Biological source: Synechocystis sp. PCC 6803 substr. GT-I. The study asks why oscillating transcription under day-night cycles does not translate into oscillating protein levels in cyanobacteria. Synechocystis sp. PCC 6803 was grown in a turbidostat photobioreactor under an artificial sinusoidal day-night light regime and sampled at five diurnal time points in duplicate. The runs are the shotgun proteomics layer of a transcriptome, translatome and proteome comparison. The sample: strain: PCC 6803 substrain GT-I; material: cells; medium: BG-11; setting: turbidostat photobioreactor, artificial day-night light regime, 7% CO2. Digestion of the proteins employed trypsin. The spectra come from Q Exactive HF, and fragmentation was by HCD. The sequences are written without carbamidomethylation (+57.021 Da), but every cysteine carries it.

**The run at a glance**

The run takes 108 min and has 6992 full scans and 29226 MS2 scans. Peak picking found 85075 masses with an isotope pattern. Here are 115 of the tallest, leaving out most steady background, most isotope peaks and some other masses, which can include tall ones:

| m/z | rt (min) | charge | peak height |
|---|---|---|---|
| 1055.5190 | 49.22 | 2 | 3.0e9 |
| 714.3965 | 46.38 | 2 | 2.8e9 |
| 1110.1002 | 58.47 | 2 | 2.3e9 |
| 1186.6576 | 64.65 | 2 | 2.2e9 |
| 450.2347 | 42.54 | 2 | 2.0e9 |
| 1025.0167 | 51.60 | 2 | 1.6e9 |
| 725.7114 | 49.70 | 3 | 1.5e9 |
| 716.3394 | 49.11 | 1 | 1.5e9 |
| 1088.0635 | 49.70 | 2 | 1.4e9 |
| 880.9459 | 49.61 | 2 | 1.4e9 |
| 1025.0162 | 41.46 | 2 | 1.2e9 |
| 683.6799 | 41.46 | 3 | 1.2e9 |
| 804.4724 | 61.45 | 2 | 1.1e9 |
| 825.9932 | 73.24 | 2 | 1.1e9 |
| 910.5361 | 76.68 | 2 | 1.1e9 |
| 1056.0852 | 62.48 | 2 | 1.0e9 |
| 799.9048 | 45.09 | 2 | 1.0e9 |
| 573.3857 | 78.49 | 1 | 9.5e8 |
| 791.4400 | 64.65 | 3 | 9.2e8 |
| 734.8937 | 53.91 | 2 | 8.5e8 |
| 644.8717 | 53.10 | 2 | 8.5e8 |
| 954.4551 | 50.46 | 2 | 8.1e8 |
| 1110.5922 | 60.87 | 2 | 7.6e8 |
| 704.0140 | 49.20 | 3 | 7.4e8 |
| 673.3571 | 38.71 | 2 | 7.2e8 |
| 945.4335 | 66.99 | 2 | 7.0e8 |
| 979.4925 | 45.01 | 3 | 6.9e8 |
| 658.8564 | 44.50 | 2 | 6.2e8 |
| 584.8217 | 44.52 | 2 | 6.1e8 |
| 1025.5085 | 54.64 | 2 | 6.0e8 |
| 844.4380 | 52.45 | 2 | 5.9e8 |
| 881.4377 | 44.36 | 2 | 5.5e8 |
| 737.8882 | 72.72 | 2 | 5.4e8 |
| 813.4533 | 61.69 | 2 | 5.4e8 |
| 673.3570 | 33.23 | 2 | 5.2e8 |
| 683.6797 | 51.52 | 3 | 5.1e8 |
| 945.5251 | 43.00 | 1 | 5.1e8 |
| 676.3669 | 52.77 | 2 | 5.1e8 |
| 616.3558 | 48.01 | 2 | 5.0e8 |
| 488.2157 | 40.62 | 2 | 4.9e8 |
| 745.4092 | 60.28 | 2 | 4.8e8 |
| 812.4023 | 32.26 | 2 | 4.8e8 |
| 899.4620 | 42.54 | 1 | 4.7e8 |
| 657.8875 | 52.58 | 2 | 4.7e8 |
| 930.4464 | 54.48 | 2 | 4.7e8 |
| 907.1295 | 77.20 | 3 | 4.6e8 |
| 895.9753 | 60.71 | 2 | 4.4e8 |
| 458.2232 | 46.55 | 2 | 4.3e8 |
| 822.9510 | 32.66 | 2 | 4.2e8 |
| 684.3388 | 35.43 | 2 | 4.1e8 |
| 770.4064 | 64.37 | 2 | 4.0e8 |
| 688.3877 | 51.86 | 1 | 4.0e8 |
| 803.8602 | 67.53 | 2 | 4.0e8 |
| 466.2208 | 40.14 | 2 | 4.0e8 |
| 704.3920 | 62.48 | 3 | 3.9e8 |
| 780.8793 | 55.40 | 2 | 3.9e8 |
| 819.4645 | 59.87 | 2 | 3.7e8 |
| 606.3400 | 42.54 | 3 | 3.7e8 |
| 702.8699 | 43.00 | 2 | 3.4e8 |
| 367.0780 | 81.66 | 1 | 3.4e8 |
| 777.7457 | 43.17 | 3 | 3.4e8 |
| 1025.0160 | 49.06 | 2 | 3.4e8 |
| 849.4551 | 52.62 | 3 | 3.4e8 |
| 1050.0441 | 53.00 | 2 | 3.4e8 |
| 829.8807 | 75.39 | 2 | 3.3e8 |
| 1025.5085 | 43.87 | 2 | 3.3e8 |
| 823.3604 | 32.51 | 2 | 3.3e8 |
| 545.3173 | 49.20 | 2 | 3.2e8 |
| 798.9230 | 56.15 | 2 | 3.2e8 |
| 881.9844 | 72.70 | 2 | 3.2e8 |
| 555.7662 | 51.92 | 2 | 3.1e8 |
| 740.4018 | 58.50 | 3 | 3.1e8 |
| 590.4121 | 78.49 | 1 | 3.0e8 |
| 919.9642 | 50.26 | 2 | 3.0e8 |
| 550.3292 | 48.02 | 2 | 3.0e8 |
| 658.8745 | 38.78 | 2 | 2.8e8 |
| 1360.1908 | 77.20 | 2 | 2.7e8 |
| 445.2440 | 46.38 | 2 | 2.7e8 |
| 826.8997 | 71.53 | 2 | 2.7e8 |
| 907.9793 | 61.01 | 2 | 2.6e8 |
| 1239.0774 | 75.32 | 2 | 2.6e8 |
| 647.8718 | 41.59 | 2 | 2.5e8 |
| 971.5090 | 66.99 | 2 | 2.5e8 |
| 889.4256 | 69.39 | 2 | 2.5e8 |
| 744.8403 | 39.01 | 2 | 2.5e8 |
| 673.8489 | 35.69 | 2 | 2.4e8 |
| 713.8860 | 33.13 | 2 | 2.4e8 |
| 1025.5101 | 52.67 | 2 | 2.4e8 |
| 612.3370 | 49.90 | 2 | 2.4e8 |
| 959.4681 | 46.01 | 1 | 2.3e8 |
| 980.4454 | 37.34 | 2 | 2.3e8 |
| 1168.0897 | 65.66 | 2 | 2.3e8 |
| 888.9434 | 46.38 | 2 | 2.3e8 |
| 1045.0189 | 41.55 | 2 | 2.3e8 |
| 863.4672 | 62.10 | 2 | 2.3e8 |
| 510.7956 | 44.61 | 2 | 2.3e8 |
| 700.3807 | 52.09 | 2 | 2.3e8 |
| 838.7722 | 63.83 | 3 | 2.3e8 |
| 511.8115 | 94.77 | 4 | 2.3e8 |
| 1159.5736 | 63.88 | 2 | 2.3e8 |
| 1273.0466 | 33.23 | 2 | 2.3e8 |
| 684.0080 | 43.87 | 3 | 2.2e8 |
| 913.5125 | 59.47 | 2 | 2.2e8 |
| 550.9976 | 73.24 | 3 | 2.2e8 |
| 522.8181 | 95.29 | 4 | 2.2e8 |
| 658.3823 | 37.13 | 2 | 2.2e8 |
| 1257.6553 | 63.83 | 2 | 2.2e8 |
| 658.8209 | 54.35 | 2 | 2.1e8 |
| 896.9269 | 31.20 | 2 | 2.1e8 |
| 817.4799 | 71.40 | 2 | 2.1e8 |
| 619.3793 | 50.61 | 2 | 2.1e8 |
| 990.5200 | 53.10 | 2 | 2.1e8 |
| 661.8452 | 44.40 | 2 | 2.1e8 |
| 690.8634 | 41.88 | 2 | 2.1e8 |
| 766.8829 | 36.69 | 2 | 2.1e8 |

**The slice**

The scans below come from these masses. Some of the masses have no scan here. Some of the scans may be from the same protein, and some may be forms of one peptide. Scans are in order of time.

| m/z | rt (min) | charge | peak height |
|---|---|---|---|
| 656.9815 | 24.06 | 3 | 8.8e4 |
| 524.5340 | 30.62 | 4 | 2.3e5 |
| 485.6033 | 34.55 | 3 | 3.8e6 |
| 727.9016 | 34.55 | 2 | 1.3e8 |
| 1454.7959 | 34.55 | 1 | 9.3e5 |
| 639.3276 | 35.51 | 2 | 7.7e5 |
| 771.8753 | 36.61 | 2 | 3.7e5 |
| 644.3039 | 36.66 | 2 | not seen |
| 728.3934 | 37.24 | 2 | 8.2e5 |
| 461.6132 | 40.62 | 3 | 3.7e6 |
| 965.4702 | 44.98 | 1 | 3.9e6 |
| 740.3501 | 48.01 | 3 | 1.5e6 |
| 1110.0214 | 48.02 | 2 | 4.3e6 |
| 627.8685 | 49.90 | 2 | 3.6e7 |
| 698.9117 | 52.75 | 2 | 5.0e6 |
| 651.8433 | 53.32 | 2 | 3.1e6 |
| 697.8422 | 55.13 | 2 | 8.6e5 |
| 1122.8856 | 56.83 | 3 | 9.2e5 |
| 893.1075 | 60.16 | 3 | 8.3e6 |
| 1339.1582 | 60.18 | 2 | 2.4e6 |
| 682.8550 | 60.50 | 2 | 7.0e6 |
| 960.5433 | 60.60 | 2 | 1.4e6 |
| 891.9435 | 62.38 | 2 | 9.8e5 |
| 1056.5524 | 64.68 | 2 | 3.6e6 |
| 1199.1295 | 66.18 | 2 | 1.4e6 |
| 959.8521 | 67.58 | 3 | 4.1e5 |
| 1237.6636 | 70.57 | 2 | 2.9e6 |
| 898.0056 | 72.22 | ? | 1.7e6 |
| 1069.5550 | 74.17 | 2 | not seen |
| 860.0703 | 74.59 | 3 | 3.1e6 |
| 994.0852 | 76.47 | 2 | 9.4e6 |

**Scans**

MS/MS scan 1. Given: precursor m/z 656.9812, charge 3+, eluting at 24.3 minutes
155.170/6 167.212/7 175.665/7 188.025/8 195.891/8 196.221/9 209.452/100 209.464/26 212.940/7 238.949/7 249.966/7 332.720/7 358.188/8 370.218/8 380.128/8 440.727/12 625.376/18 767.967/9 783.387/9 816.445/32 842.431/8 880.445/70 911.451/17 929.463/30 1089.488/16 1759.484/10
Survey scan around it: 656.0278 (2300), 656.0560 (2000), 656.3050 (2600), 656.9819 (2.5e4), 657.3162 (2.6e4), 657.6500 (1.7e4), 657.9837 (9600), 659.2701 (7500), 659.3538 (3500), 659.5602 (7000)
What each peak is: {"880.445": "y8", "816.445": "y8-CH4SO", "929.463": "b9", "625.376": "b6", "911.451": "b9-H2O", "1089.488": "b10", "440.727": "y8²⁺", "783.387": "y7", "842.431": "b8"}
Assignment: VRLQGACGSCPSSTM[Oxidation]TLK
Confidence in the match: fairly high

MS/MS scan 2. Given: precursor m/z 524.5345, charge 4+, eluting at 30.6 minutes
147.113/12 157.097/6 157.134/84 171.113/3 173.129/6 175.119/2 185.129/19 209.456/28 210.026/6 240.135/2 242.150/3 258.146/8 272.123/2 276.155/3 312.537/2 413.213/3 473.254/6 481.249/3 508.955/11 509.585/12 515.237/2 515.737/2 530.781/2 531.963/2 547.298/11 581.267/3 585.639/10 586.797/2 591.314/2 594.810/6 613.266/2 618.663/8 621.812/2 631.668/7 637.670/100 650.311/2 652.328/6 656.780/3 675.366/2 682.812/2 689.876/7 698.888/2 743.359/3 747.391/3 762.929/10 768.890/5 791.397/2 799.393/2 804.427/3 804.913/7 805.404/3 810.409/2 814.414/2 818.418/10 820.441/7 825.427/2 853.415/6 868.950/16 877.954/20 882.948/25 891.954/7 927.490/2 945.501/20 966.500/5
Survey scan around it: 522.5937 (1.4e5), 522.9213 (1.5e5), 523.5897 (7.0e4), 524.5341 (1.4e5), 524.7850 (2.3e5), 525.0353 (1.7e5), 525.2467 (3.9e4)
What each peak is: {"637.670": "y18³⁺", "157.134": "a2", "945.501": "y8", "877.954": "y16²⁺", "185.129": "b2", "868.950": "y16-H2O²⁺", "147.113": "y1", "508.955": "y14³⁺", "547.298": "y15³⁺", "585.639": "y16³⁺", "762.929": "y14²⁺", "258.146": "y2-H2O", "618.663": "y17³⁺", "820.441": "y15²⁺", "473.254": "y8²⁺", "157.097": "GV internal", "966.500": "b19-NH3²⁺", "276.155": "y2", "242.150": "b3", "171.113": "IG internal", "927.490": "y17²⁺", "675.366": "y19³⁺", "272.123": "GVD internal"}
Assignment: AIGVDN[Deamidated]GRGPVLPSRETVEK
Confidence in the match: fairly high

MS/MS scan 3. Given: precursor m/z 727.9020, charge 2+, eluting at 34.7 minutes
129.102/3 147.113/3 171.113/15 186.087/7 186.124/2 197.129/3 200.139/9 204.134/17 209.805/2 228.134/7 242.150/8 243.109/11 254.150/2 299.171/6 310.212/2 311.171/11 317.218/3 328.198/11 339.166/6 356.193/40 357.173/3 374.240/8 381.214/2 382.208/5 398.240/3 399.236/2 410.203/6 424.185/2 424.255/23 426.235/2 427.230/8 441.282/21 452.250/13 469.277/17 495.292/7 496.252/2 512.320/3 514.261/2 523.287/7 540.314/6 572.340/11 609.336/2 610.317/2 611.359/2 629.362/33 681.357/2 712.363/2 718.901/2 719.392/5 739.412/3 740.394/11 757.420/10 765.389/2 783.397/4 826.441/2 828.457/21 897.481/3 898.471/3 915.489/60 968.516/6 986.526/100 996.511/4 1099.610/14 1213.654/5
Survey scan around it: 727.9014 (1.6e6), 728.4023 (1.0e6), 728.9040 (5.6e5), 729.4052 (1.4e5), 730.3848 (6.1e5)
What each peak is: {"986.526": "y11", "915.489": "y10", "356.193": "b4", "629.362": "y7", "828.457": "y9", "441.282": "a5", "204.134": "y2", "469.277": "b5", "171.113": "b2", "1099.610": "y12", "452.250": "b5-NH3", "243.109": "GAN internal", "572.340": "y6", "740.394": "y8-NH3", "328.198": "a4", "757.420": "y8", "200.139": "NI-CO internal", "242.150": "b3", "374.240": "y4", "228.134": "NI internal", "186.087": "AN internal", "523.287": "b6-NH3", "299.171": "ANI internal", "540.314": "b6", "968.516": "y11-H2O", "339.166": "b4-NH3", "1213.654": "y13", "719.392": "parent-NH3²⁺", "739.412": "y8-H2O", "512.320": "a6", "897.481": "y10-H2O", "317.218": "y3", "129.102": "y1-H2O", "898.471": "y10-NH3", "147.113": "y1", "609.336": "b7-H2O", "186.124": "y2-H2O", "610.317": "b7-NH3", "426.235": "PTGLG internal", "826.441": "b9", "681.357": "b8-NH3", "718.901": "parent-H2O²⁺"}
Assignment: LGANIASAQGPTGLGK
Confidence in the match: high

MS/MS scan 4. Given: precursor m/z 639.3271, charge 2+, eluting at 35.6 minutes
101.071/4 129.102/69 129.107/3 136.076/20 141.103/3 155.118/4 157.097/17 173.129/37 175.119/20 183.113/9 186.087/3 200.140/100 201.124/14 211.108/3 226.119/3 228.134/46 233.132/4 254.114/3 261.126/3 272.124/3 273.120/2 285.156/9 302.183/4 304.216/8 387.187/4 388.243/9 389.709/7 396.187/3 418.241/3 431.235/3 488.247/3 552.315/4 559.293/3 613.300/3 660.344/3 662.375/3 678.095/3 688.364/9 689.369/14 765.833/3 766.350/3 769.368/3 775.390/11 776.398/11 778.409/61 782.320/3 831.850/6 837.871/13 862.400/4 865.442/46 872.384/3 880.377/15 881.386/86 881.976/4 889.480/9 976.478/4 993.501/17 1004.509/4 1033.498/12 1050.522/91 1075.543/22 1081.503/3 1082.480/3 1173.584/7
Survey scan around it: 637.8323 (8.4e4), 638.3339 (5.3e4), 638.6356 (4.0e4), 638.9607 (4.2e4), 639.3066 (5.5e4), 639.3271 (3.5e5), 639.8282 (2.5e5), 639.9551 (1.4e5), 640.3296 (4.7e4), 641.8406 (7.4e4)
What each peak is: {"200.140": "a2", "1050.522": "y9", "778.409": "y6", "865.442": "y7", "228.134": "b2", "175.119": "y1", "136.076": "immonium Y", "993.501": "y8", "1033.498": "y9-NH3", "285.156": "b3", "389.709": "y6²⁺", "552.315": "y4", "101.071": "immonium Q", "976.478": "y8-NH3", "396.187": "b4-NH3", "211.108": "b2-NH3", "186.087": "GQ internal", "488.247": "y8-H2O²⁺", "273.120": "GQS internal"}
Assignment: NLGQSPETYLR
Confidence in the match: high

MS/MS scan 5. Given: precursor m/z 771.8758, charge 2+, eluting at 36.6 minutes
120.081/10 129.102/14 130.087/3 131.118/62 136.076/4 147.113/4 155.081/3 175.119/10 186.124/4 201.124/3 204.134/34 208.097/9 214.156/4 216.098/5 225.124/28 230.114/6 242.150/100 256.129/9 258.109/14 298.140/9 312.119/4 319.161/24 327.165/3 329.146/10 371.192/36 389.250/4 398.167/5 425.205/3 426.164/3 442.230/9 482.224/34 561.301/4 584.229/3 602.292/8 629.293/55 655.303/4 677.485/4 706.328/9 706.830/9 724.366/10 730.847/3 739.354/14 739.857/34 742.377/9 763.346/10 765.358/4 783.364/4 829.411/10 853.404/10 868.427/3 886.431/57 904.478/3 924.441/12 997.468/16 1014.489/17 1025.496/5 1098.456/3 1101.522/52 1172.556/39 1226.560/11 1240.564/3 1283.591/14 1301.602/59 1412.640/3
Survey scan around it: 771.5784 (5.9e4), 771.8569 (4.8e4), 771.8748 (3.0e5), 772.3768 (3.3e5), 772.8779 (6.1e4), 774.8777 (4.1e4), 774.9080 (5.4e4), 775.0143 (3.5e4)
What each peak is: {"242.150": "b2", "1301.602": "y12", "886.431": "y8", "629.293": "y5", "1101.522": "y10", "1172.556": "y11", "371.192": "b3", "204.134": "y2", "482.224": "y4", "225.124": "b2-NH3", "319.161": "y3", "1014.489": "y9", "997.468": "y9-NH3", "129.102": "y1-H2O", "1283.591": "y12-H2O", "258.109": "QE internal", "329.146": "QEA internal", "724.366": "y6-H2O", "120.081": "immonium F", "829.411": "y7", "442.230": "b4", "706.830": "y13-H2O²⁺ isotope", "706.328": "y13-H2O²⁺", "742.377": "y6", "230.114": "QE-CO internal", "216.098": "SQ internal", "186.124": "y2-H2O", "783.364": "b8-H2O", "214.156": "a2", "147.113": "y1", "136.076": "immonium Y", "201.124": "SI internal", "130.087": "y1-NH3", "1412.640": "y13-NH3", "426.164": "FYD internal", "868.427": "y8-H2O", "425.205": "b4-NH3"}
Assignment: LQEASQGSIFYDGK
Confidence in the match: high
Further peaks fit a co-eluting peptide: DSISNTAEYGDLTR, charge 2, m/z 771.36; its peaks: y1 175.119, y3 389.250, y5 561.301, y7 853.404, y8 924.441, y9 1025.496, y11 1226.560

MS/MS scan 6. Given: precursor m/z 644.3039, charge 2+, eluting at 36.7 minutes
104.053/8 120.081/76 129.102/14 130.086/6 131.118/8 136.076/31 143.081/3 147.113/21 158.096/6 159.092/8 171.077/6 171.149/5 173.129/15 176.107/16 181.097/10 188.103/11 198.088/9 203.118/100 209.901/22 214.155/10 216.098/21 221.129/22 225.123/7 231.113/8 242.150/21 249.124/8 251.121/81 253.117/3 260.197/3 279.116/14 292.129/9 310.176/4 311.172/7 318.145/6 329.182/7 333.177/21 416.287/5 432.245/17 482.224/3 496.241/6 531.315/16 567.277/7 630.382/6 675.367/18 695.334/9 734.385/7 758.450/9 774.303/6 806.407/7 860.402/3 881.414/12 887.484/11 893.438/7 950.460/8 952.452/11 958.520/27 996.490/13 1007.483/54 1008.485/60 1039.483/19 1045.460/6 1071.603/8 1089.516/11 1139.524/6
What each peak is: {"120.081": "immonium F", "136.076": "immonium Y", "221.129": "a2", "333.177": "y3", "147.113": "y1", "1039.483": "y9", "129.102": "y1-H2O", "881.414": "y7", "952.452": "y8", "695.334": "y6", "292.129": "AYG internal", "249.124": "b2", "159.092": "immonium W", "231.113": "b2-H2O", "567.277": "y5", "318.145": "b3-H2O", "496.241": "y4", "130.086": "y1-NH3"}
Assignment: FTSAWQAYGEK
Confidence in the match: high

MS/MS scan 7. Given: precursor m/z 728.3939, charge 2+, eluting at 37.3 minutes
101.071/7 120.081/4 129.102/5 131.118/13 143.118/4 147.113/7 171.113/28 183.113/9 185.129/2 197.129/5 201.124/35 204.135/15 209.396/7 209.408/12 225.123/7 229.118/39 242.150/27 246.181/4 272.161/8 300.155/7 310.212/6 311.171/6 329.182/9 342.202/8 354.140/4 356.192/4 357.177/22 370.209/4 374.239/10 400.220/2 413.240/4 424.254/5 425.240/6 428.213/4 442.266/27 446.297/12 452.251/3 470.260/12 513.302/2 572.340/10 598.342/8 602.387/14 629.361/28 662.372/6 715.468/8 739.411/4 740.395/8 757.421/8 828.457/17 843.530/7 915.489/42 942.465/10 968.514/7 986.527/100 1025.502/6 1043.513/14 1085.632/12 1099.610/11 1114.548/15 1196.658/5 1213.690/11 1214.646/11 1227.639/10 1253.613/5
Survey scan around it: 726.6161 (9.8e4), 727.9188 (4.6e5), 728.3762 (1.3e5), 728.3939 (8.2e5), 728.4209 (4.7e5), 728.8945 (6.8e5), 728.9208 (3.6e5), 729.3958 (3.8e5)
Relative to scan 3, this peptide measures about 0.98 Da heavier. The peaks in common include scan 3's y4, y6, y7, y8, y9, y10, y11 and y12. Moved by the same mass: that scan's b4 to 357.177, b5 to 470.260, y13 to 1214.646.
What each peak is: {"986.527": "y11", "915.489": "y10", "229.118": "N[Deamidated]I internal", "201.124": "N[Deamidated]I-CO internal", "629.361": "y7", "171.113": "b2", "442.266": "a5", "242.150": "b3", "357.177": "b4", "828.457": "y9", "204.135": "y2", "470.260": "b5", "1214.646": "y13", "1099.610": "y12", "572.340": "y6", "374.239": "y4", "329.182": "a4", "740.395": "y8-NH3", "272.161": "IAS internal", "757.421": "y8", "147.113": "y1", "101.071": "immonium Q", "968.514": "y11-H2O", "300.155": "AN[Deamidated]I internal", "129.102": "y1-H2O", "143.118": "a2", "370.209": "y8-H2O²⁺", "739.411": "y8-H2O", "452.251": "b5-H2O", "185.129": "IA internal"}
Assignment: LGAN[Deamidated]IASAQGPTGLGK
Confidence in the match: high

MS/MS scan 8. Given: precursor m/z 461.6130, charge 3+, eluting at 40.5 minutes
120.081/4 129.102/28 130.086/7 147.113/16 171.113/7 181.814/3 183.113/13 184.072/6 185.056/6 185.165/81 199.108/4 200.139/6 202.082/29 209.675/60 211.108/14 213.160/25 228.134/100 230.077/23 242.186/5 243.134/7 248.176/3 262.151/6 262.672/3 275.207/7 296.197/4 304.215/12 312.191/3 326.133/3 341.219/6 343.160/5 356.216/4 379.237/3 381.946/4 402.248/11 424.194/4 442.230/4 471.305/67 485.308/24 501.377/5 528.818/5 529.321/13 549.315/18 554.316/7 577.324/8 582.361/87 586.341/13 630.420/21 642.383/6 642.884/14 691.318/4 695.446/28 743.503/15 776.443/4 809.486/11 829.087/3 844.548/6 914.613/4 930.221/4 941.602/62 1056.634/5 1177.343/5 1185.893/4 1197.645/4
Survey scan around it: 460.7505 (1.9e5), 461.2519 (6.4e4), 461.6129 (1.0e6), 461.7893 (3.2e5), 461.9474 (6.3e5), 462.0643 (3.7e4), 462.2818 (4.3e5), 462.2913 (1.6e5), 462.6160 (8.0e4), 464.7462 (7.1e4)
What each peak is: {"185.165": "a2", "471.305": "y8²⁺", "941.602": "y8", "129.102": "y1-H2O", "213.160": "b2", "630.420": "y5", "147.113": "y1", "743.503": "y6", "577.324": "y10-NH3²⁺", "275.207": "y2", "554.316": "PTLEL internal", "130.086": "y1-NH3", "642.383": "y11²⁺", "844.548": "y7", "1056.634": "y9", "343.160": "LND internal", "528.818": "y9²⁺", "501.377": "y4", "356.216": "LEL internal", "442.230": "b4", "312.191": "PTL internal"}
Assignment: VLNDPTLELLKK
Confidence in the match: high

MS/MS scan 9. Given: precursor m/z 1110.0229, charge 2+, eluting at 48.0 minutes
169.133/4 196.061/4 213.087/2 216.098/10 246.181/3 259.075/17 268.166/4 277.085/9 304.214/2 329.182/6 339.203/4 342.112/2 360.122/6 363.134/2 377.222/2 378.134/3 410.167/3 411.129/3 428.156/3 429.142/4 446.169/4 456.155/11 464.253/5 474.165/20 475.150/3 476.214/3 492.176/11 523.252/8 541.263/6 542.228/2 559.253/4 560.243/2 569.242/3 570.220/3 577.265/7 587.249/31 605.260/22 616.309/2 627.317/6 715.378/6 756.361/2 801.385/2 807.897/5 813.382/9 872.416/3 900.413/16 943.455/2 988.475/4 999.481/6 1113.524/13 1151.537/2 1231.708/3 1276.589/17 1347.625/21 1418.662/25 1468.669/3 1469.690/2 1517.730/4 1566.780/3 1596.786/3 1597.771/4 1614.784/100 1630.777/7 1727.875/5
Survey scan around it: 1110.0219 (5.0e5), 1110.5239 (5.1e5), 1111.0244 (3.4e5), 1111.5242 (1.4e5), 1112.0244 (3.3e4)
What each peak is: {"1614.784": "y15", "587.249": "b5-H2O", "1418.662": "y13", "605.260": "b5", "1347.625": "y12", "474.165": "b4-H2O", "259.075": "b2-H2O", "1276.589": "y11", "900.413": "y8", "1113.524": "y10", "492.176": "b4", "216.098": "TN internal", "813.382": "y7", "277.085": "b2", "577.265": "a5", "541.263": "b5-CH4SO", "360.122": "b3-H2O", "999.481": "y9", "627.317": "y5", "329.182": "TNL internal", "464.253": "y4", "1727.875": "y16", "807.897": "y15²⁺", "1517.730": "y14", "268.166": "PVA internal", "1597.771": "y15-NH3", "339.203": "PVAA internal", "1596.786": "y15-H2O", "872.416": "b8", "475.150": "b4-NH3", "476.214": "M[Oxidation]TNL internal", "378.134": "b3", "246.181": "y2", "213.087": "b2-CH4SO", "363.134": "M[Oxidation]TN internal", "616.309": "PVAAYN internal", "756.361": "y6", "801.385": "b7", "943.455": "b9", "377.222": "y3"}
Assignment: EM[Oxidation]TNLPVAAYNVSGEYSMVK
Confidence in the match: high

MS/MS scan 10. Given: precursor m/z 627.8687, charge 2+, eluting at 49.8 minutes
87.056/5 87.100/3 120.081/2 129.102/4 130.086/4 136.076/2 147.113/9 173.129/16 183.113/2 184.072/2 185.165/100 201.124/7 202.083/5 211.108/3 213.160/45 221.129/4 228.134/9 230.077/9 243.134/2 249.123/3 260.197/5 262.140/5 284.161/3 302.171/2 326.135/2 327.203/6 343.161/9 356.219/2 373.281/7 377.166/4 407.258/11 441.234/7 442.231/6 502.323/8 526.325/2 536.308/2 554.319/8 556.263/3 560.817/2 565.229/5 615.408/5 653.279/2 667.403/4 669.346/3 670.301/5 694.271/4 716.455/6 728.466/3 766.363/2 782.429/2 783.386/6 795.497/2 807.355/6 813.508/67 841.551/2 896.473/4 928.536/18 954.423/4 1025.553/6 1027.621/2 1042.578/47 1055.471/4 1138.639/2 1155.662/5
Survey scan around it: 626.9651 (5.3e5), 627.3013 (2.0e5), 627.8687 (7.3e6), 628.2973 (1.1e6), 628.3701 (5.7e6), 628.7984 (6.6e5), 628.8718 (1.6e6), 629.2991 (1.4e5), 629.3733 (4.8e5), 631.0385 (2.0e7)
Relative to scan 8, the neutral mass is about 128.09 Da lighter. The peaks in common include that scan's b2, b4 and y1. Shifted by that mass: that scan's y4 to 373.281 (y3 here), y5 to 502.323 (y4 here), y6 to 615.408 (y5 here), y7 to 716.455 (y6 here), y8 to 813.508 (y7 here).
What each peak is: {"185.165": "a2", "813.508": "y7", "1042.578": "y9", "213.160": "b2", "928.536": "y8", "407.258": "y7²⁺", "147.113": "y1", "228.134": "LN internal", "343.161": "LND internal", "230.077": "ND internal", "554.319": "PTLEL internal", "502.323": "y4", "441.234": "PTLE internal", "373.281": "y3", "442.231": "b4", "716.455": "y6", "327.203": "b3", "1025.553": "y9-NH3", "1155.662": "y10", "87.056": "immonium N", "202.083": "ND-CO internal", "260.197": "y2", "615.408": "y5", "667.403": "PTLELL internal", "130.086": "y1-NH3", "129.102": "y1-H2O", "795.497": "y7-H2O", "243.134": "LE internal", "1138.639": "y10-NH3", "356.219": "LEL internal"}
Assignment: VLNDPTLELLK
Confidence in the match: high

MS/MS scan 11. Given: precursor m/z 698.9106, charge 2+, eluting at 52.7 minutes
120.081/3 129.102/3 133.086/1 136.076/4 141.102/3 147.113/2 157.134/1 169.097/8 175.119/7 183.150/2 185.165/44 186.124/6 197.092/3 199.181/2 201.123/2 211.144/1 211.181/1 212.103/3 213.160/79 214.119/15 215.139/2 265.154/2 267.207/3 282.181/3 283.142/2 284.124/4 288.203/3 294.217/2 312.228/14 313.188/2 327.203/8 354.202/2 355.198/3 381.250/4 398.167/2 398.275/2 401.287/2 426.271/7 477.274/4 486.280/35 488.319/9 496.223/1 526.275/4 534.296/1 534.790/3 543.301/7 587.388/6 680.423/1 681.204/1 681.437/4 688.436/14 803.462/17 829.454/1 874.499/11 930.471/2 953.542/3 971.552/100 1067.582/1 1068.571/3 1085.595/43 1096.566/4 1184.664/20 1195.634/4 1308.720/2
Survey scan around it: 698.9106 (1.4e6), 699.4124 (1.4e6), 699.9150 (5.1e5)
What each peak is: {"971.552": "y9", "213.160": "b2", "185.165": "a2", "1085.595": "y10", "486.280": "y9²⁺", "1184.664": "y11", "803.462": "y7", "214.119": "VN internal", "312.228": "b3", "688.436": "y6", "874.499": "y8", "488.319": "y4", "169.097": "PA internal", "327.203": "LVN internal", "175.119": "y1", "426.271": "b4", "543.301": "y10²⁺", "186.124": "VN-CO internal", "587.388": "y5", "477.274": "y9-H2O²⁺", "284.124": "PAD internal", "212.103": "NP internal", "1068.571": "y10-NH3", "534.790": "y10-NH3²⁺", "141.102": "PA-CO internal", "288.203": "y2", "953.542": "y9-H2O", "401.287": "y3", "283.142": "NPA internal", "398.275": "a4", "294.217": "b3-H2O", "398.167": "NPAD internal", "201.123": "TV internal", "1067.582": "y10-H2O", "534.296": "y10-H2O²⁺"}
Assignment: VLVNPADTVSLLR
Confidence in the match: high

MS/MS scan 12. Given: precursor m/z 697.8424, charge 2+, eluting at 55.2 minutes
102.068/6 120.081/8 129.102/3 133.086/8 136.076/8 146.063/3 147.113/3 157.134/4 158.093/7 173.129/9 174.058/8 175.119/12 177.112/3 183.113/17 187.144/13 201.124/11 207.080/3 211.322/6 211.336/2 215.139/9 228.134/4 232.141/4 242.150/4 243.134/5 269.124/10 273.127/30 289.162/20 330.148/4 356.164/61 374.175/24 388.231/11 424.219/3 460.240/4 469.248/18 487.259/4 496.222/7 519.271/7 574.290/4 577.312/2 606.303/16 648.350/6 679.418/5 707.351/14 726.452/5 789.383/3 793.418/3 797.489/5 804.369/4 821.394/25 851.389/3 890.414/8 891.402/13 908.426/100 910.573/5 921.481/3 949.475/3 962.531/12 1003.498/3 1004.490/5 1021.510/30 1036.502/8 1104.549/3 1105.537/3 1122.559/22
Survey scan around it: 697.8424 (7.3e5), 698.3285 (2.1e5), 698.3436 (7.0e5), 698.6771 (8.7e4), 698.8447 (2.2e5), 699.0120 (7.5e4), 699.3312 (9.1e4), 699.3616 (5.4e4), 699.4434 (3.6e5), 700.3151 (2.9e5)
What each peak is: {"908.426": "y9", "356.164": "b3-H2O", "273.127": "b2", "1021.510": "y10", "821.394": "y8", "374.175": "b3", "1122.559": "y11", "289.162": "y3", "469.248": "b4-H2O", "183.113": "VT-H2O internal", "606.303": "y6", "707.351": "y7", "891.402": "y9-NH3", "187.144": "TL-CO internal", "175.119": "y1", "388.231": "y4", "201.124": "VT internal", "173.129": "VT-CO internal", "215.139": "TL internal", "174.058": "b1", "890.414": "y9-H2O", "158.093": "y1-NH3", "519.271": "y5", "1004.490": "y10-NH3", "232.141": "y2", "804.369": "y8-NH3", "574.290": "b5", "487.259": "b4", "1105.537": "y11-NH3", "146.063": "a1", "1003.498": "y10-H2O", "789.383": "b7", "1104.549": "y11-H2O"}
Assignment: [Acetyl]-MVTLSNTSMVGGR
Confidence in the match: high

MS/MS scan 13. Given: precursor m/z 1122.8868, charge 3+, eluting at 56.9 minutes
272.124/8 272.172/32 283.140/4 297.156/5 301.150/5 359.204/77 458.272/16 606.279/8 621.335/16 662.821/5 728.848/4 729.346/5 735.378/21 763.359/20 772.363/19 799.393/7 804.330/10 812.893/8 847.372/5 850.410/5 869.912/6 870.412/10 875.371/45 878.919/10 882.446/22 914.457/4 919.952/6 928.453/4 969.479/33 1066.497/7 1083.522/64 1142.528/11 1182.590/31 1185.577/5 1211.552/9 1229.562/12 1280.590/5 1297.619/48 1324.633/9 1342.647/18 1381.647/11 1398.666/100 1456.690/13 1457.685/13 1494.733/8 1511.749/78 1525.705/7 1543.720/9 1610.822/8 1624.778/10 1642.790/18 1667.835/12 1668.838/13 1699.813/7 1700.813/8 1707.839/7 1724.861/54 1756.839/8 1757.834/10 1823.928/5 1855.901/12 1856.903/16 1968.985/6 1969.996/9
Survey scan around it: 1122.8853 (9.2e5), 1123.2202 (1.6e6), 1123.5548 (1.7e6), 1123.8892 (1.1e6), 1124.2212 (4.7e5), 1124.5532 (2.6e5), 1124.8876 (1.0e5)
What each peak is: {"1398.666": "y12", "1511.749": "y13", "359.204": "y3", "1083.522": "y9", "1724.861": "y16", "1297.619": "y11", "875.371": "b8", "969.479": "y8", "272.172": "y2", "1182.590": "y10", "882.446": "y7", "735.378": "y6", "763.359": "b15-H2O²⁺", "772.363": "b15²⁺", "1342.647": "b13", "1642.790": "b16", "458.272": "y4", "621.335": "y5", "1856.903": "b19 isotope", "1668.838": "y15 isotope", "1457.685": "b14 isotope", "1456.690": "b14", "1855.901": "b19", "1229.562": "b12", "1667.835": "y15", "1381.647": "y12-NH3", "1142.528": "b11", "870.412": "b18-NH3²⁺", "1624.778": "b16-H2O", "804.330": "b7", "1757.834": "b18 isotope", "878.919": "b18²⁺", "1543.720": "b15", "1324.633": "b13-H2O", "1969.996": "b20 isotope", "1211.552": "b12-H2O", "1700.813": "b17 isotope", "1610.822": "y14", "1756.839": "b18", "812.893": "b16-H2O²⁺", "1494.733": "y13-NH3", "272.124": "b3", "606.279": "b12-H2O²⁺", "1699.813": "b17", "1707.839": "y16-NH3", "1525.705": "b15-H2O", "1066.497": "y9-NH3", "1968.985": "b20", "869.912": "b18-H2O²⁺", "729.346": "b14²⁺ isotope", "1823.928": "y17", "847.372": "a8", "1280.590": "y11-NH3", "850.410": "b17²⁺", "662.821": "b13-H2O²⁺", "301.150": "NSV internal", "728.848": "b14²⁺", "928.453": "b19²⁺", "283.140": "NSV-H2O internal"}
Assignment: AAEYMTHAPLGSLNSVGGVITDVNSFNYVSPR
Confidence in the match: high

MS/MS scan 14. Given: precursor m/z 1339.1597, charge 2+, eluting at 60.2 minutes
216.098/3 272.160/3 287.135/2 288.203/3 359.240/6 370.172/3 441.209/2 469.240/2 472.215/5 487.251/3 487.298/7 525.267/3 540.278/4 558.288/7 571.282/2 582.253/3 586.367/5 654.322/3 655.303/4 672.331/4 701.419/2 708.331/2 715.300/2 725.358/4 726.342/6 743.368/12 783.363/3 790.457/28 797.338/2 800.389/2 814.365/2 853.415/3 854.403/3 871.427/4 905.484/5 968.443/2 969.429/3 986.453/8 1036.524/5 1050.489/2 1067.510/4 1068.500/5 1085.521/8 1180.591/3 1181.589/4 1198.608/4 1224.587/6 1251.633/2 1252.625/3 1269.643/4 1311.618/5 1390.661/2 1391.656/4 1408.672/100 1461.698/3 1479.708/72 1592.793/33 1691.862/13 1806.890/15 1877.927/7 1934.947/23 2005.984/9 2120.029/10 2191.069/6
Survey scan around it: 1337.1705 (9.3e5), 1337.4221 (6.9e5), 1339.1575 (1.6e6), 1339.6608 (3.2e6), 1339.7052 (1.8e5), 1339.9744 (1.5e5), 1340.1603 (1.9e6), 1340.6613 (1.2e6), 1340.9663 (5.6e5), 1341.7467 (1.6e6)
What each peak is: {"1408.672": "y13", "1479.708": "y14", "1592.793": "y15", "790.457": "y7", "1934.947": "y19", "1806.890": "y17", "1691.862": "y16", "743.368": "b8", "2120.029": "y21", "2005.984": "y20", "986.453": "b11", "1085.521": "b12", "487.298": "y4", "558.288": "b6", "1877.927": "y18", "1224.587": "y11", "726.342": "b8-NH3", "359.240": "y3", "2191.069": "y22", "1068.500": "b12-NH3", "1036.524": "y9", "905.484": "y8", "1311.618": "y12", "586.367": "y5", "655.303": "b7-NH3", "1198.608": "b13", "725.358": "b8-H2O", "540.278": "b6-H2O", "871.427": "b10", "672.331": "b7", "1269.643": "b14", "1181.589": "b13-NH3", "1391.656": "y13-NH3", "1067.510": "b12-H2O", "854.403": "b10-NH3", "969.429": "b11-NH3", "288.203": "y2", "272.160": "b3", "783.363": "b9-NH3", "1252.625": "b14-NH3", "853.415": "b10-H2O", "216.098": "SQ internal", "487.251": "b5", "1180.591": "b13-H2O", "1461.698": "y14-H2O", "654.322": "b7-H2O", "1251.633": "b14-H2O", "469.240": "b5-H2O", "968.443": "b11-H2O", "1390.661": "y13-H2O", "287.135": "SQA internal", "800.389": "b9"}
Assignment: TAVSQANAGADVIAPSGMMDGFVQAIR
Confidence in the match: high

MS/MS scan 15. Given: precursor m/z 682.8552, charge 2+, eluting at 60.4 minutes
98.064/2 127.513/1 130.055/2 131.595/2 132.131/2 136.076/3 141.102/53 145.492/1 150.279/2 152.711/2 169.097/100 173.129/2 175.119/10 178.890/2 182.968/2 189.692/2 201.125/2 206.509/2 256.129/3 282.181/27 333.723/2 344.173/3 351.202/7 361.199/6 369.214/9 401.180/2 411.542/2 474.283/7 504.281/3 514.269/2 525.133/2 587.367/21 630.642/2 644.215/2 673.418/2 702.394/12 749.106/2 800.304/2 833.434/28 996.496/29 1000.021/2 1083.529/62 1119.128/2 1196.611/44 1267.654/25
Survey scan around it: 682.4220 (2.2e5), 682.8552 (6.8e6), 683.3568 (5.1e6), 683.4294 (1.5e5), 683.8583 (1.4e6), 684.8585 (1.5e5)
What each peak is: {"169.097": "b2", "1083.529": "y8", "141.102": "a2", "1196.611": "y9", "996.496": "y7", "833.434": "y6", "282.181": "b3", "1267.654": "y10", "587.367": "y4", "702.394": "y5", "175.119": "y1", "369.214": "b4", "351.202": "b4-H2O", "474.283": "y3", "361.199": "y2", "136.076": "immonium Y", "344.173": "y2-NH3", "201.125": "LS internal", "173.129": "LS-CO internal", "514.269": "b5-H2O"}
Assignment: PALSYMDIIWR
Confidence in the match: high

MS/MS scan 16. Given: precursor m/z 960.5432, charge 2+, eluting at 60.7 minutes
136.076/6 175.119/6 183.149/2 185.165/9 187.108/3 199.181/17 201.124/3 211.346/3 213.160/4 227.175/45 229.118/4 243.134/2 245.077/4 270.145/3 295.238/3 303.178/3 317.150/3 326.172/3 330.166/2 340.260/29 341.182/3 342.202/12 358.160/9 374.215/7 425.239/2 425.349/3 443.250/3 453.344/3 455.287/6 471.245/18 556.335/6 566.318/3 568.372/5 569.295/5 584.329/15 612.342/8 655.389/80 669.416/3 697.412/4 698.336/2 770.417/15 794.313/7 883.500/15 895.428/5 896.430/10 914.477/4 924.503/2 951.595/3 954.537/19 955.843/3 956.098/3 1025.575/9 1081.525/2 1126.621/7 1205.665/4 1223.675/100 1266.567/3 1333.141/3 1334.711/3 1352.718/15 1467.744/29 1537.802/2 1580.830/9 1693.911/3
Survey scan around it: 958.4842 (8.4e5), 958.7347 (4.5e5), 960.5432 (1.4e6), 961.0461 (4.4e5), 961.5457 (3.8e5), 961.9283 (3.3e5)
What each peak is: {"1223.675": "y12", "655.389": "y6", "227.175": "b2", "1467.744": "y14", "340.260": "b3", "954.537": "y9", "471.245": "LLDE internal", "199.181": "a2", "883.500": "y8", "1352.718": "y13", "770.417": "y7", "342.202": "LLD internal", "358.160": "LDE internal", "1025.575": "y10", "1580.830": "y15", "612.342": "y12²⁺", "1126.621": "y11", "374.215": "y3", "455.287": "LLLD internal", "175.119": "y1", "568.372": "b5", "569.295": "PTAALD internal", "229.118": "LD internal", "697.412": "b6", "245.077": "DE internal", "1205.665": "y12-H2O", "341.182": "PTAA internal", "201.124": "LD-CO internal", "303.178": "y2", "1334.711": "y13-H2O", "326.172": "LDP internal", "669.416": "a6", "453.344": "b4", "1693.911": "y16", "425.349": "a4", "270.145": "PTA internal"}
Assignment: ILLLDEPTAALDPALAQR
Confidence in the match: high

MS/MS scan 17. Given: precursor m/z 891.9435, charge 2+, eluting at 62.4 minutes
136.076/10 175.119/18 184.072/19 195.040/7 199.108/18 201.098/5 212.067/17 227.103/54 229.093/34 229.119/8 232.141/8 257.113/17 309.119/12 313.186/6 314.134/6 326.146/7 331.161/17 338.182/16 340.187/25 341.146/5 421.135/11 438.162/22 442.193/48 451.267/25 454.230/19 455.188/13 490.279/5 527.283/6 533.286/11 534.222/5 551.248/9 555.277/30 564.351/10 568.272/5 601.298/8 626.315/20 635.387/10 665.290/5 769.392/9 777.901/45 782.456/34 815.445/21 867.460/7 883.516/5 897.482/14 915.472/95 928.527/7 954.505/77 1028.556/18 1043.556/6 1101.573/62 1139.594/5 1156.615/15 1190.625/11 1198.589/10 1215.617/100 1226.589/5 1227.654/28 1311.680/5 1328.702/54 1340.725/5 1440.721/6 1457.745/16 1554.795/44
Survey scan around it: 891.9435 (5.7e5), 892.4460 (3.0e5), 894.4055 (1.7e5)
What each peak is: {"1215.617": "y10", "954.505": "y8", "1101.573": "y9", "227.103": "PE internal", "1328.702": "y11", "777.901": "y13²⁺", "1554.795": "y13", "782.456": "y6", "229.093": "b2", "340.187": "PEL internal", "451.267": "y3", "438.162": "b4-NH3", "454.230": "NPEL internal", "175.119": "y1", "199.108": "PE-CO internal", "212.067": "b2-NH3", "338.182": "y2", "1457.745": "y12", "897.482": "y7", "455.188": "b4", "309.119": "b3-NH3", "136.076": "immonium Y", "635.387": "y5", "1198.589": "y10-NH3", "564.351": "y4", "551.248": "b5-NH3", "769.392": "y13-NH3²⁺", "601.298": "PELNF internal", "326.146": "b3", "1440.721": "y12-NH3", "1311.680": "y11-NH3", "341.146": "NPE internal", "201.098": "a2", "665.290": "b6-NH3", "568.272": "b5"}
Assignment: NNPELNFGDFAILYR
Confidence in the match: high

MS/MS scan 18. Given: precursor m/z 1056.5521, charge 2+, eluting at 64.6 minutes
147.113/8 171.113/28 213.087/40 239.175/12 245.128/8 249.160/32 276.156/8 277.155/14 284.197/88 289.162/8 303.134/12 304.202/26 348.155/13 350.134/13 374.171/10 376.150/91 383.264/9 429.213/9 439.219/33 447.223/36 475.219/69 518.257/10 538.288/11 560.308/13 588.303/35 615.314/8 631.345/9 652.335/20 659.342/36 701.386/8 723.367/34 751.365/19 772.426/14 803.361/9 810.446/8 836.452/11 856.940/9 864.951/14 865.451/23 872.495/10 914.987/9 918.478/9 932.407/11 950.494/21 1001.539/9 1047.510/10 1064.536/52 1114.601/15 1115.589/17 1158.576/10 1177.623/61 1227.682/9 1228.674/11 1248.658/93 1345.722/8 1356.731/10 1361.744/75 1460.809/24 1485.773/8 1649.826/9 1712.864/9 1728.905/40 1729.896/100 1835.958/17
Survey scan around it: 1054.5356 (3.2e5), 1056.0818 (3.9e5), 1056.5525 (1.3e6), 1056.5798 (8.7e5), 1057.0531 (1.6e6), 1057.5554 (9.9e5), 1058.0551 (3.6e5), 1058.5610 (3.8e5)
What each peak is: {"1248.658": "y11", "376.150": "YPD internal", "284.197": "VIA internal", "1361.744": "y12", "475.219": "PDYV internal", "1177.623": "y10", "1064.536": "y9", "659.342": "PDYVIA internal", "588.303": "PDYVI internal", "723.367": "y6", "439.219": "y3", "249.160": "a2", "1460.809": "y13", "950.494": "y8", "652.335": "y5", "751.365": "b6", "1835.958": "y16", "277.155": "b2", "836.452": "y7", "538.288": "y4", "1047.510": "y9-NH3", "918.478": "y16²⁺", "147.113": "y1", "276.156": "y2"}
Assignment: LYPDYVIALNNLANVYEK
Confidence in the match: high

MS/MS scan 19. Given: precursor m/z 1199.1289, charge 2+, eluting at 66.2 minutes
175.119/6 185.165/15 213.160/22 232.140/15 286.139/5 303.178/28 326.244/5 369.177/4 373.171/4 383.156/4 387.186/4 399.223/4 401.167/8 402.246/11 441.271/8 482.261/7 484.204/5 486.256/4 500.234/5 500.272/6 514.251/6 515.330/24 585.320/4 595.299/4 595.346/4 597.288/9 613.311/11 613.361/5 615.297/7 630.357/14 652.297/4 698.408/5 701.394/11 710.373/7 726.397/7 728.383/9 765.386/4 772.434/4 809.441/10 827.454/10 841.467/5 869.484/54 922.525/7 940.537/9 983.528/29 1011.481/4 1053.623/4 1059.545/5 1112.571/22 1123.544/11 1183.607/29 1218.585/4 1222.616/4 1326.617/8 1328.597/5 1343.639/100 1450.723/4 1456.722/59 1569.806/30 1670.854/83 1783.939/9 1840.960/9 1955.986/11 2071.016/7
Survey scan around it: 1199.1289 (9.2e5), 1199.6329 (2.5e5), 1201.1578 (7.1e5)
What each peak is: {"1343.639": "y13", "1670.854": "y16", "1456.722": "y14", "869.484": "y9", "1569.806": "y15", "1183.607": "y12", "983.528": "y10", "303.178": "y3", "515.330": "y5", "213.160": "b2", "1112.571": "y11", "185.165": "a2", "232.140": "y2", "630.357": "y6", "402.246": "y4", "1955.986": "y19", "701.394": "y7", "827.454": "b8", "809.441": "b8-H2O", "1783.939": "y17", "940.537": "b9", "1840.960": "y18", "441.271": "b4", "1326.617": "y13-NH3", "401.167": "LDN[Deamidated]G internal", "726.397": "b7", "922.525": "b9-H2O", "2071.016": "y20", "175.119": "y1", "326.244": "b3", "698.408": "a7", "286.139": "N[Deamidated]GI internal", "387.186": "N[Deamidated]GIT internal", "1053.623": "b10", "399.223": "ADLV internal", "772.434": "y8"}
Assignment: LVLDN[Deamidated]GITLICAENPAADLVAGR with an M+1 precursor
Confidence in the match: fairly high

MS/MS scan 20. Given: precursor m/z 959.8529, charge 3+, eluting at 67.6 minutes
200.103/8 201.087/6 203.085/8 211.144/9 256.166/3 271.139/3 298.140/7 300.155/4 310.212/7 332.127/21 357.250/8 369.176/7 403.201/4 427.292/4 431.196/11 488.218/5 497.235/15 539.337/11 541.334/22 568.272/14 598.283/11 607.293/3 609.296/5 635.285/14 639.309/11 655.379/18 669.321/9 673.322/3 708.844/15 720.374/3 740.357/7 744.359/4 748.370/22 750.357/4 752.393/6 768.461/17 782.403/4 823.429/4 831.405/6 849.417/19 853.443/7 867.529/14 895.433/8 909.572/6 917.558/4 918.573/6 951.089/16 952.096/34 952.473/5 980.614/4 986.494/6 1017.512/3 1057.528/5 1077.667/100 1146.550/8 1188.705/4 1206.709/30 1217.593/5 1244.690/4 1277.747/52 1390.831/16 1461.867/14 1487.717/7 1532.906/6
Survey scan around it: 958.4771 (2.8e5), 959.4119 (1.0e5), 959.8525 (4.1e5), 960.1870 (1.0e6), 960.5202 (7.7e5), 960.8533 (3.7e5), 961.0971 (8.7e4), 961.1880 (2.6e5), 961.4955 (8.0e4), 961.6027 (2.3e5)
What each peak is: {"1077.667": "y10", "1277.747": "y12", "1206.709": "y11", "748.370": "b7", "541.334": "y5", "332.127": "b3", "849.417": "b8", "655.379": "y6", "768.461": "y7", "1390.831": "y13", "497.235": "PAEAQ internal", "1461.867": "y14", "635.285": "b6", "568.272": "PAEAQA internal", "867.529": "y8", "539.337": "y10²⁺", "431.196": "b4", "211.144": "PL internal", "1146.550": "b11", "203.085": "b2", "200.103": "AQ internal", "357.250": "y3", "369.176": "PAEA internal", "298.140": "PAE internal", "310.212": "PLV internal", "1487.717": "b15", "1532.906": "y15", "201.087": "AE internal", "831.405": "b8-H2O", "488.218": "b5", "1217.593": "b12", "980.614": "y9", "1188.705": "y11-H2O", "403.201": "a4", "300.155": "AEV internal", "720.374": "a7", "256.166": "AAI internal", "607.293": "a6", "271.139": "AQA internal", "1017.512": "b10"}
Assignment: MAEVGFITPAEAQAAIAEPLVINPSPLK
Confidence in the match: high

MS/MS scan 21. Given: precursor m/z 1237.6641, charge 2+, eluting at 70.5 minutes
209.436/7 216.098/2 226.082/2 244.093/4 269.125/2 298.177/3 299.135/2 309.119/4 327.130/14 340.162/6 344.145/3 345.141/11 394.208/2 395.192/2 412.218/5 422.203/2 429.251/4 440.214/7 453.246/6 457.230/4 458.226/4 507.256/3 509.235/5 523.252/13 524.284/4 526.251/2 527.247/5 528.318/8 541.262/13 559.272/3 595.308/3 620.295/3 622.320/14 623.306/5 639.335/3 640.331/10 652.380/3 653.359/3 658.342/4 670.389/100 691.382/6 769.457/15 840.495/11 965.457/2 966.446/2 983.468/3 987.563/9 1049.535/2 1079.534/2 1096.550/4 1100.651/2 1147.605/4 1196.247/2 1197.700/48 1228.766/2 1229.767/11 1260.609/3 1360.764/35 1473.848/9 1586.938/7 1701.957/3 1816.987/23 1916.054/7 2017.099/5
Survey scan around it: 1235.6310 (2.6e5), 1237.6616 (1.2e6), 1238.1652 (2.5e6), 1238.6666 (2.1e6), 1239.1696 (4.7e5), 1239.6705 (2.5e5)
What each peak is: {"670.389": "y7", "1197.700": "y12", "1360.764": "y13", "1816.987": "y17", "769.457": "y8", "327.130": "b3-H2O", "541.262": "b5-H2O", "840.495": "y9", "345.141": "b3", "640.331": "b6-H2O", "987.563": "y10", "1473.848": "y14", "528.318": "PLFAV internal", "440.214": "b4-H2O", "1916.054": "y18", "1586.938": "y15", "453.246": "PGNAI internal", "340.162": "PGNA internal", "2017.099": "y19", "244.093": "b2", "429.251": "PLFA internal", "1096.550": "b10-H2O", "524.284": "PGNAIA internal", "658.342": "b6", "457.230": "N[Deamidated]DLI internal", "458.226": "b4", "344.145": "N[Deamidated]DL internal", "653.359": "y7-NH3", "559.272": "b5", "1701.957": "y16", "983.468": "b9-H2O", "1260.609": "b11-NH3", "1100.651": "y11", "269.125": "PGN internal", "216.098": "a2", "226.082": "b2-H2O"}
Assignment: ENTLTVN[Deamidated]DLIYPLFAVPGNAIAK
Confidence in the match: high

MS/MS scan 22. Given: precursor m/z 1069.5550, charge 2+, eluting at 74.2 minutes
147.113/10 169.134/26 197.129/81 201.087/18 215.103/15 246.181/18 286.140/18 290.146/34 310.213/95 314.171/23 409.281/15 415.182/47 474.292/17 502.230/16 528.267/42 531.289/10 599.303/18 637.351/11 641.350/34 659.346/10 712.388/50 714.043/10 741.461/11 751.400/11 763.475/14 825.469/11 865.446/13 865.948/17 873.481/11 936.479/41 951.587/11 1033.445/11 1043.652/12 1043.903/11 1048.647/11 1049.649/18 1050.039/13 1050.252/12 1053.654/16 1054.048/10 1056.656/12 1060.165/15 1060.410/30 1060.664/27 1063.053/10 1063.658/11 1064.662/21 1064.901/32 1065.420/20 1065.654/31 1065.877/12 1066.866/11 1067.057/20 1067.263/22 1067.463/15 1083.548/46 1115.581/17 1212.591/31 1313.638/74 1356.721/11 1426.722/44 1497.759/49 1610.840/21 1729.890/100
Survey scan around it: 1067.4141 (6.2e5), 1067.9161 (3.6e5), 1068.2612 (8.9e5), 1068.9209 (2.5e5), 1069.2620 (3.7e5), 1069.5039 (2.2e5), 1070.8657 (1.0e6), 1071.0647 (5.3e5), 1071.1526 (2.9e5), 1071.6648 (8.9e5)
What each peak is: {"1313.638": "y11", "712.388": "b7", "1497.759": "y13", "415.182": "b4", "1083.548": "y9", "1426.722": "y12", "528.267": "b5", "936.479": "y8", "641.350": "b6", "1212.591": "y10", "314.171": "AEL internal", "1610.840": "y14", "246.181": "y2", "286.140": "b3", "474.292": "y4", "215.103": "b2", "825.469": "b8", "751.400": "y6", "637.351": "y5", "147.113": "y1"}
Assignment: DVAELLALTEFGQNYDIVK
Confidence in the match: high

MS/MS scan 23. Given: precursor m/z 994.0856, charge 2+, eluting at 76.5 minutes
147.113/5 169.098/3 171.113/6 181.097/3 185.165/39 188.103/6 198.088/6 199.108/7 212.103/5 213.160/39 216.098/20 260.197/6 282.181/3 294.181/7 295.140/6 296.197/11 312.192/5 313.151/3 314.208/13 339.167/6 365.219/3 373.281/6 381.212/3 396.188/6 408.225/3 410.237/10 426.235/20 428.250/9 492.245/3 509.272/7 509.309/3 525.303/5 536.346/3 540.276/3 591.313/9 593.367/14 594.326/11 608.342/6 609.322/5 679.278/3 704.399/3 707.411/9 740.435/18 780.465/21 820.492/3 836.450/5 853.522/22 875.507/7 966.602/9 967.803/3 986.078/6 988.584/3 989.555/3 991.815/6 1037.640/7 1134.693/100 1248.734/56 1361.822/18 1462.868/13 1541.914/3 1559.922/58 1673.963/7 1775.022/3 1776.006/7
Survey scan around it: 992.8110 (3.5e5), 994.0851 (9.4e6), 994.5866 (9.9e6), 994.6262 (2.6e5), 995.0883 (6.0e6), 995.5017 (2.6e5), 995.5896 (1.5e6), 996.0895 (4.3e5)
What each peak is: {"1134.693": "y10", "1559.922": "y14", "1248.734": "y11", "185.165": "a2", "213.160": "b2", "853.522": "y7", "780.465": "y14²⁺", "426.235": "ITNP internal", "216.098": "TN internal", "1361.822": "y12", "740.435": "y6", "593.367": "y5", "314.208": "b3", "1462.868": "y13", "296.197": "b3-H2O", "594.326": "PTLNPA internal", "410.237": "b4-H2O", "966.602": "y8", "428.250": "b4", "1037.640": "y9", "199.108": "PT internal", "1673.963": "y15", "294.181": "PTL-H2O internal", "295.140": "TNP-H2O internal", "373.281": "y3", "608.342": "b6-H2O", "260.197": "y2", "171.113": "PT-CO internal", "198.088": "TN-H2O internal", "188.103": "TN-CO internal", "525.303": "b5", "212.103": "NP internal", "836.450": "b8-NH3", "147.113": "y1", "609.322": "b6-NH3", "312.192": "PTL internal", "181.097": "PT-H2O internal", "169.098": "PA internal", "1775.022": "y16", "313.151": "TNP internal", "282.181": "PAI internal", "1541.914": "y14-H2O", "536.346": "y4"}
Assignment: VITNPTLNPAIIFGYLLK
Confidence in the match: high

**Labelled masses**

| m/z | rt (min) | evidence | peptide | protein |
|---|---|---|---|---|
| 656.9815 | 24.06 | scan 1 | VRLQGACGSCPSSTM[Oxidation]TLK | NifU protein (P74558) |
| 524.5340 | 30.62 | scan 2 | AIGVDN[Deamidated]GRGPVLPSRETVEK | sphX |
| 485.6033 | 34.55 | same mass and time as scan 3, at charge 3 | LGANIASAQGPTGLGK | psbC |
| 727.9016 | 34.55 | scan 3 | LGANIASAQGPTGLGK | psbC |
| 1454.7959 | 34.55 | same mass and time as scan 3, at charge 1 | LGANIASAQGPTGLGK | psbC |
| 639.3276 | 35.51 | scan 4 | NLGQSPETYLR | uvrD |
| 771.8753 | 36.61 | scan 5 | LQEASQGSIFYDGK | ABC transporter (P74140) |
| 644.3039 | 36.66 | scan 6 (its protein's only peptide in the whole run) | FTSAWQAYGEK | Slr0397 protein (P74427) (rests on one peptide) |
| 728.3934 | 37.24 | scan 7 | LGAN[Deamidated]IASAQGPTGLGK | psbC |
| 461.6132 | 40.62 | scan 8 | VLNDPTLELLKK | hemB |
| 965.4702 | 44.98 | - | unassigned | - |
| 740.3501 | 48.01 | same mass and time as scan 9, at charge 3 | EM[Oxidation]TNLPVAAYNVSGEYSMVK | hemB |
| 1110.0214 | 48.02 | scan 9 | EM[Oxidation]TNLPVAAYNVSGEYSMVK | hemB |
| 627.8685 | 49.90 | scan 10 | VLNDPTLELLK | hemB |
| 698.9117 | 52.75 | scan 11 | VLVNPADTVSLLR | uvrD |
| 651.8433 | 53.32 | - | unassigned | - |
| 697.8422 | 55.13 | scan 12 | [Acetyl]-MVTLSNTSMVGGR | psbC |
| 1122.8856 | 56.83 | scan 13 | AAEYMTHAPLGSLNSVGGVITDVNSFNYVSPR | psbC |
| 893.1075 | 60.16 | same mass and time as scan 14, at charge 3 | TAVSQANAGADVIAPSGMMDGFVQAIR | hemB |
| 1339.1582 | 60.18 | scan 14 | TAVSQANAGADVIAPSGMMDGFVQAIR | hemB |
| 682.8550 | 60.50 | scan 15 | PALSYMDIIWR | hemB |
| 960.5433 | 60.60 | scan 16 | ILLLDEPTAALDPALAQR | ABC transporter (P74140) |
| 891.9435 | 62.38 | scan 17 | NNPELNFGDFAILYR | uvrD |
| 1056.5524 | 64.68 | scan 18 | LYPDYVIALNNLANVYEK | ycf37 |
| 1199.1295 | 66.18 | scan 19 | LVLDN[Deamidated]GITLICAENPAADLVAGR with an M+1 precursor | Processing protease (P73669) |
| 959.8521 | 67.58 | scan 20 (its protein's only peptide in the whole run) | MAEVGFITPAEAQAAIAEPLVINPSPLK | ponA (rests on one peptide) |
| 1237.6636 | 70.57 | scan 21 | ENTLTVN[Deamidated]DLIYPLFAVPGNAIAK | hemB |
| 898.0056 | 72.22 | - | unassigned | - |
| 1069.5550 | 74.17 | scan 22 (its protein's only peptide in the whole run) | DVAELLALTEFGQNYDIVK | slr0889 (rests on one peptide) |
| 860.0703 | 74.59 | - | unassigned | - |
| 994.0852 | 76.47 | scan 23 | VITNPTLNPAIIFGYLLK | psbC |

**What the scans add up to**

- Scans 3, 7, 12, 13 and 23: 4 peptides of Photosystem II CP43 reaction center protein (psbC, P09193). These scans cover residues 1-13, 185-202, 311-326 and 379-410 of its 460 residues.
- Scans 4, 11 and 17: 3 peptides of ATP-dependent DNA helicase (uvrD, P73465). These scans cover residues 190-200, 401-415 and 457-469 of its 793 residues.
- Scans 5 and 16: 2 peptides of ABC transporter (sll1870, P74140). These scans cover residues 55-68 and 159-176 of its 226 residues.
- Scans 8, 9, 10, 14, 15 and 21: 6 peptides of Delta-aminolevulinic acid dehydratase (hemB, P77969). These scans cover residues 22-44, 141-179, 252-262 and 265-284 of its 327 residues.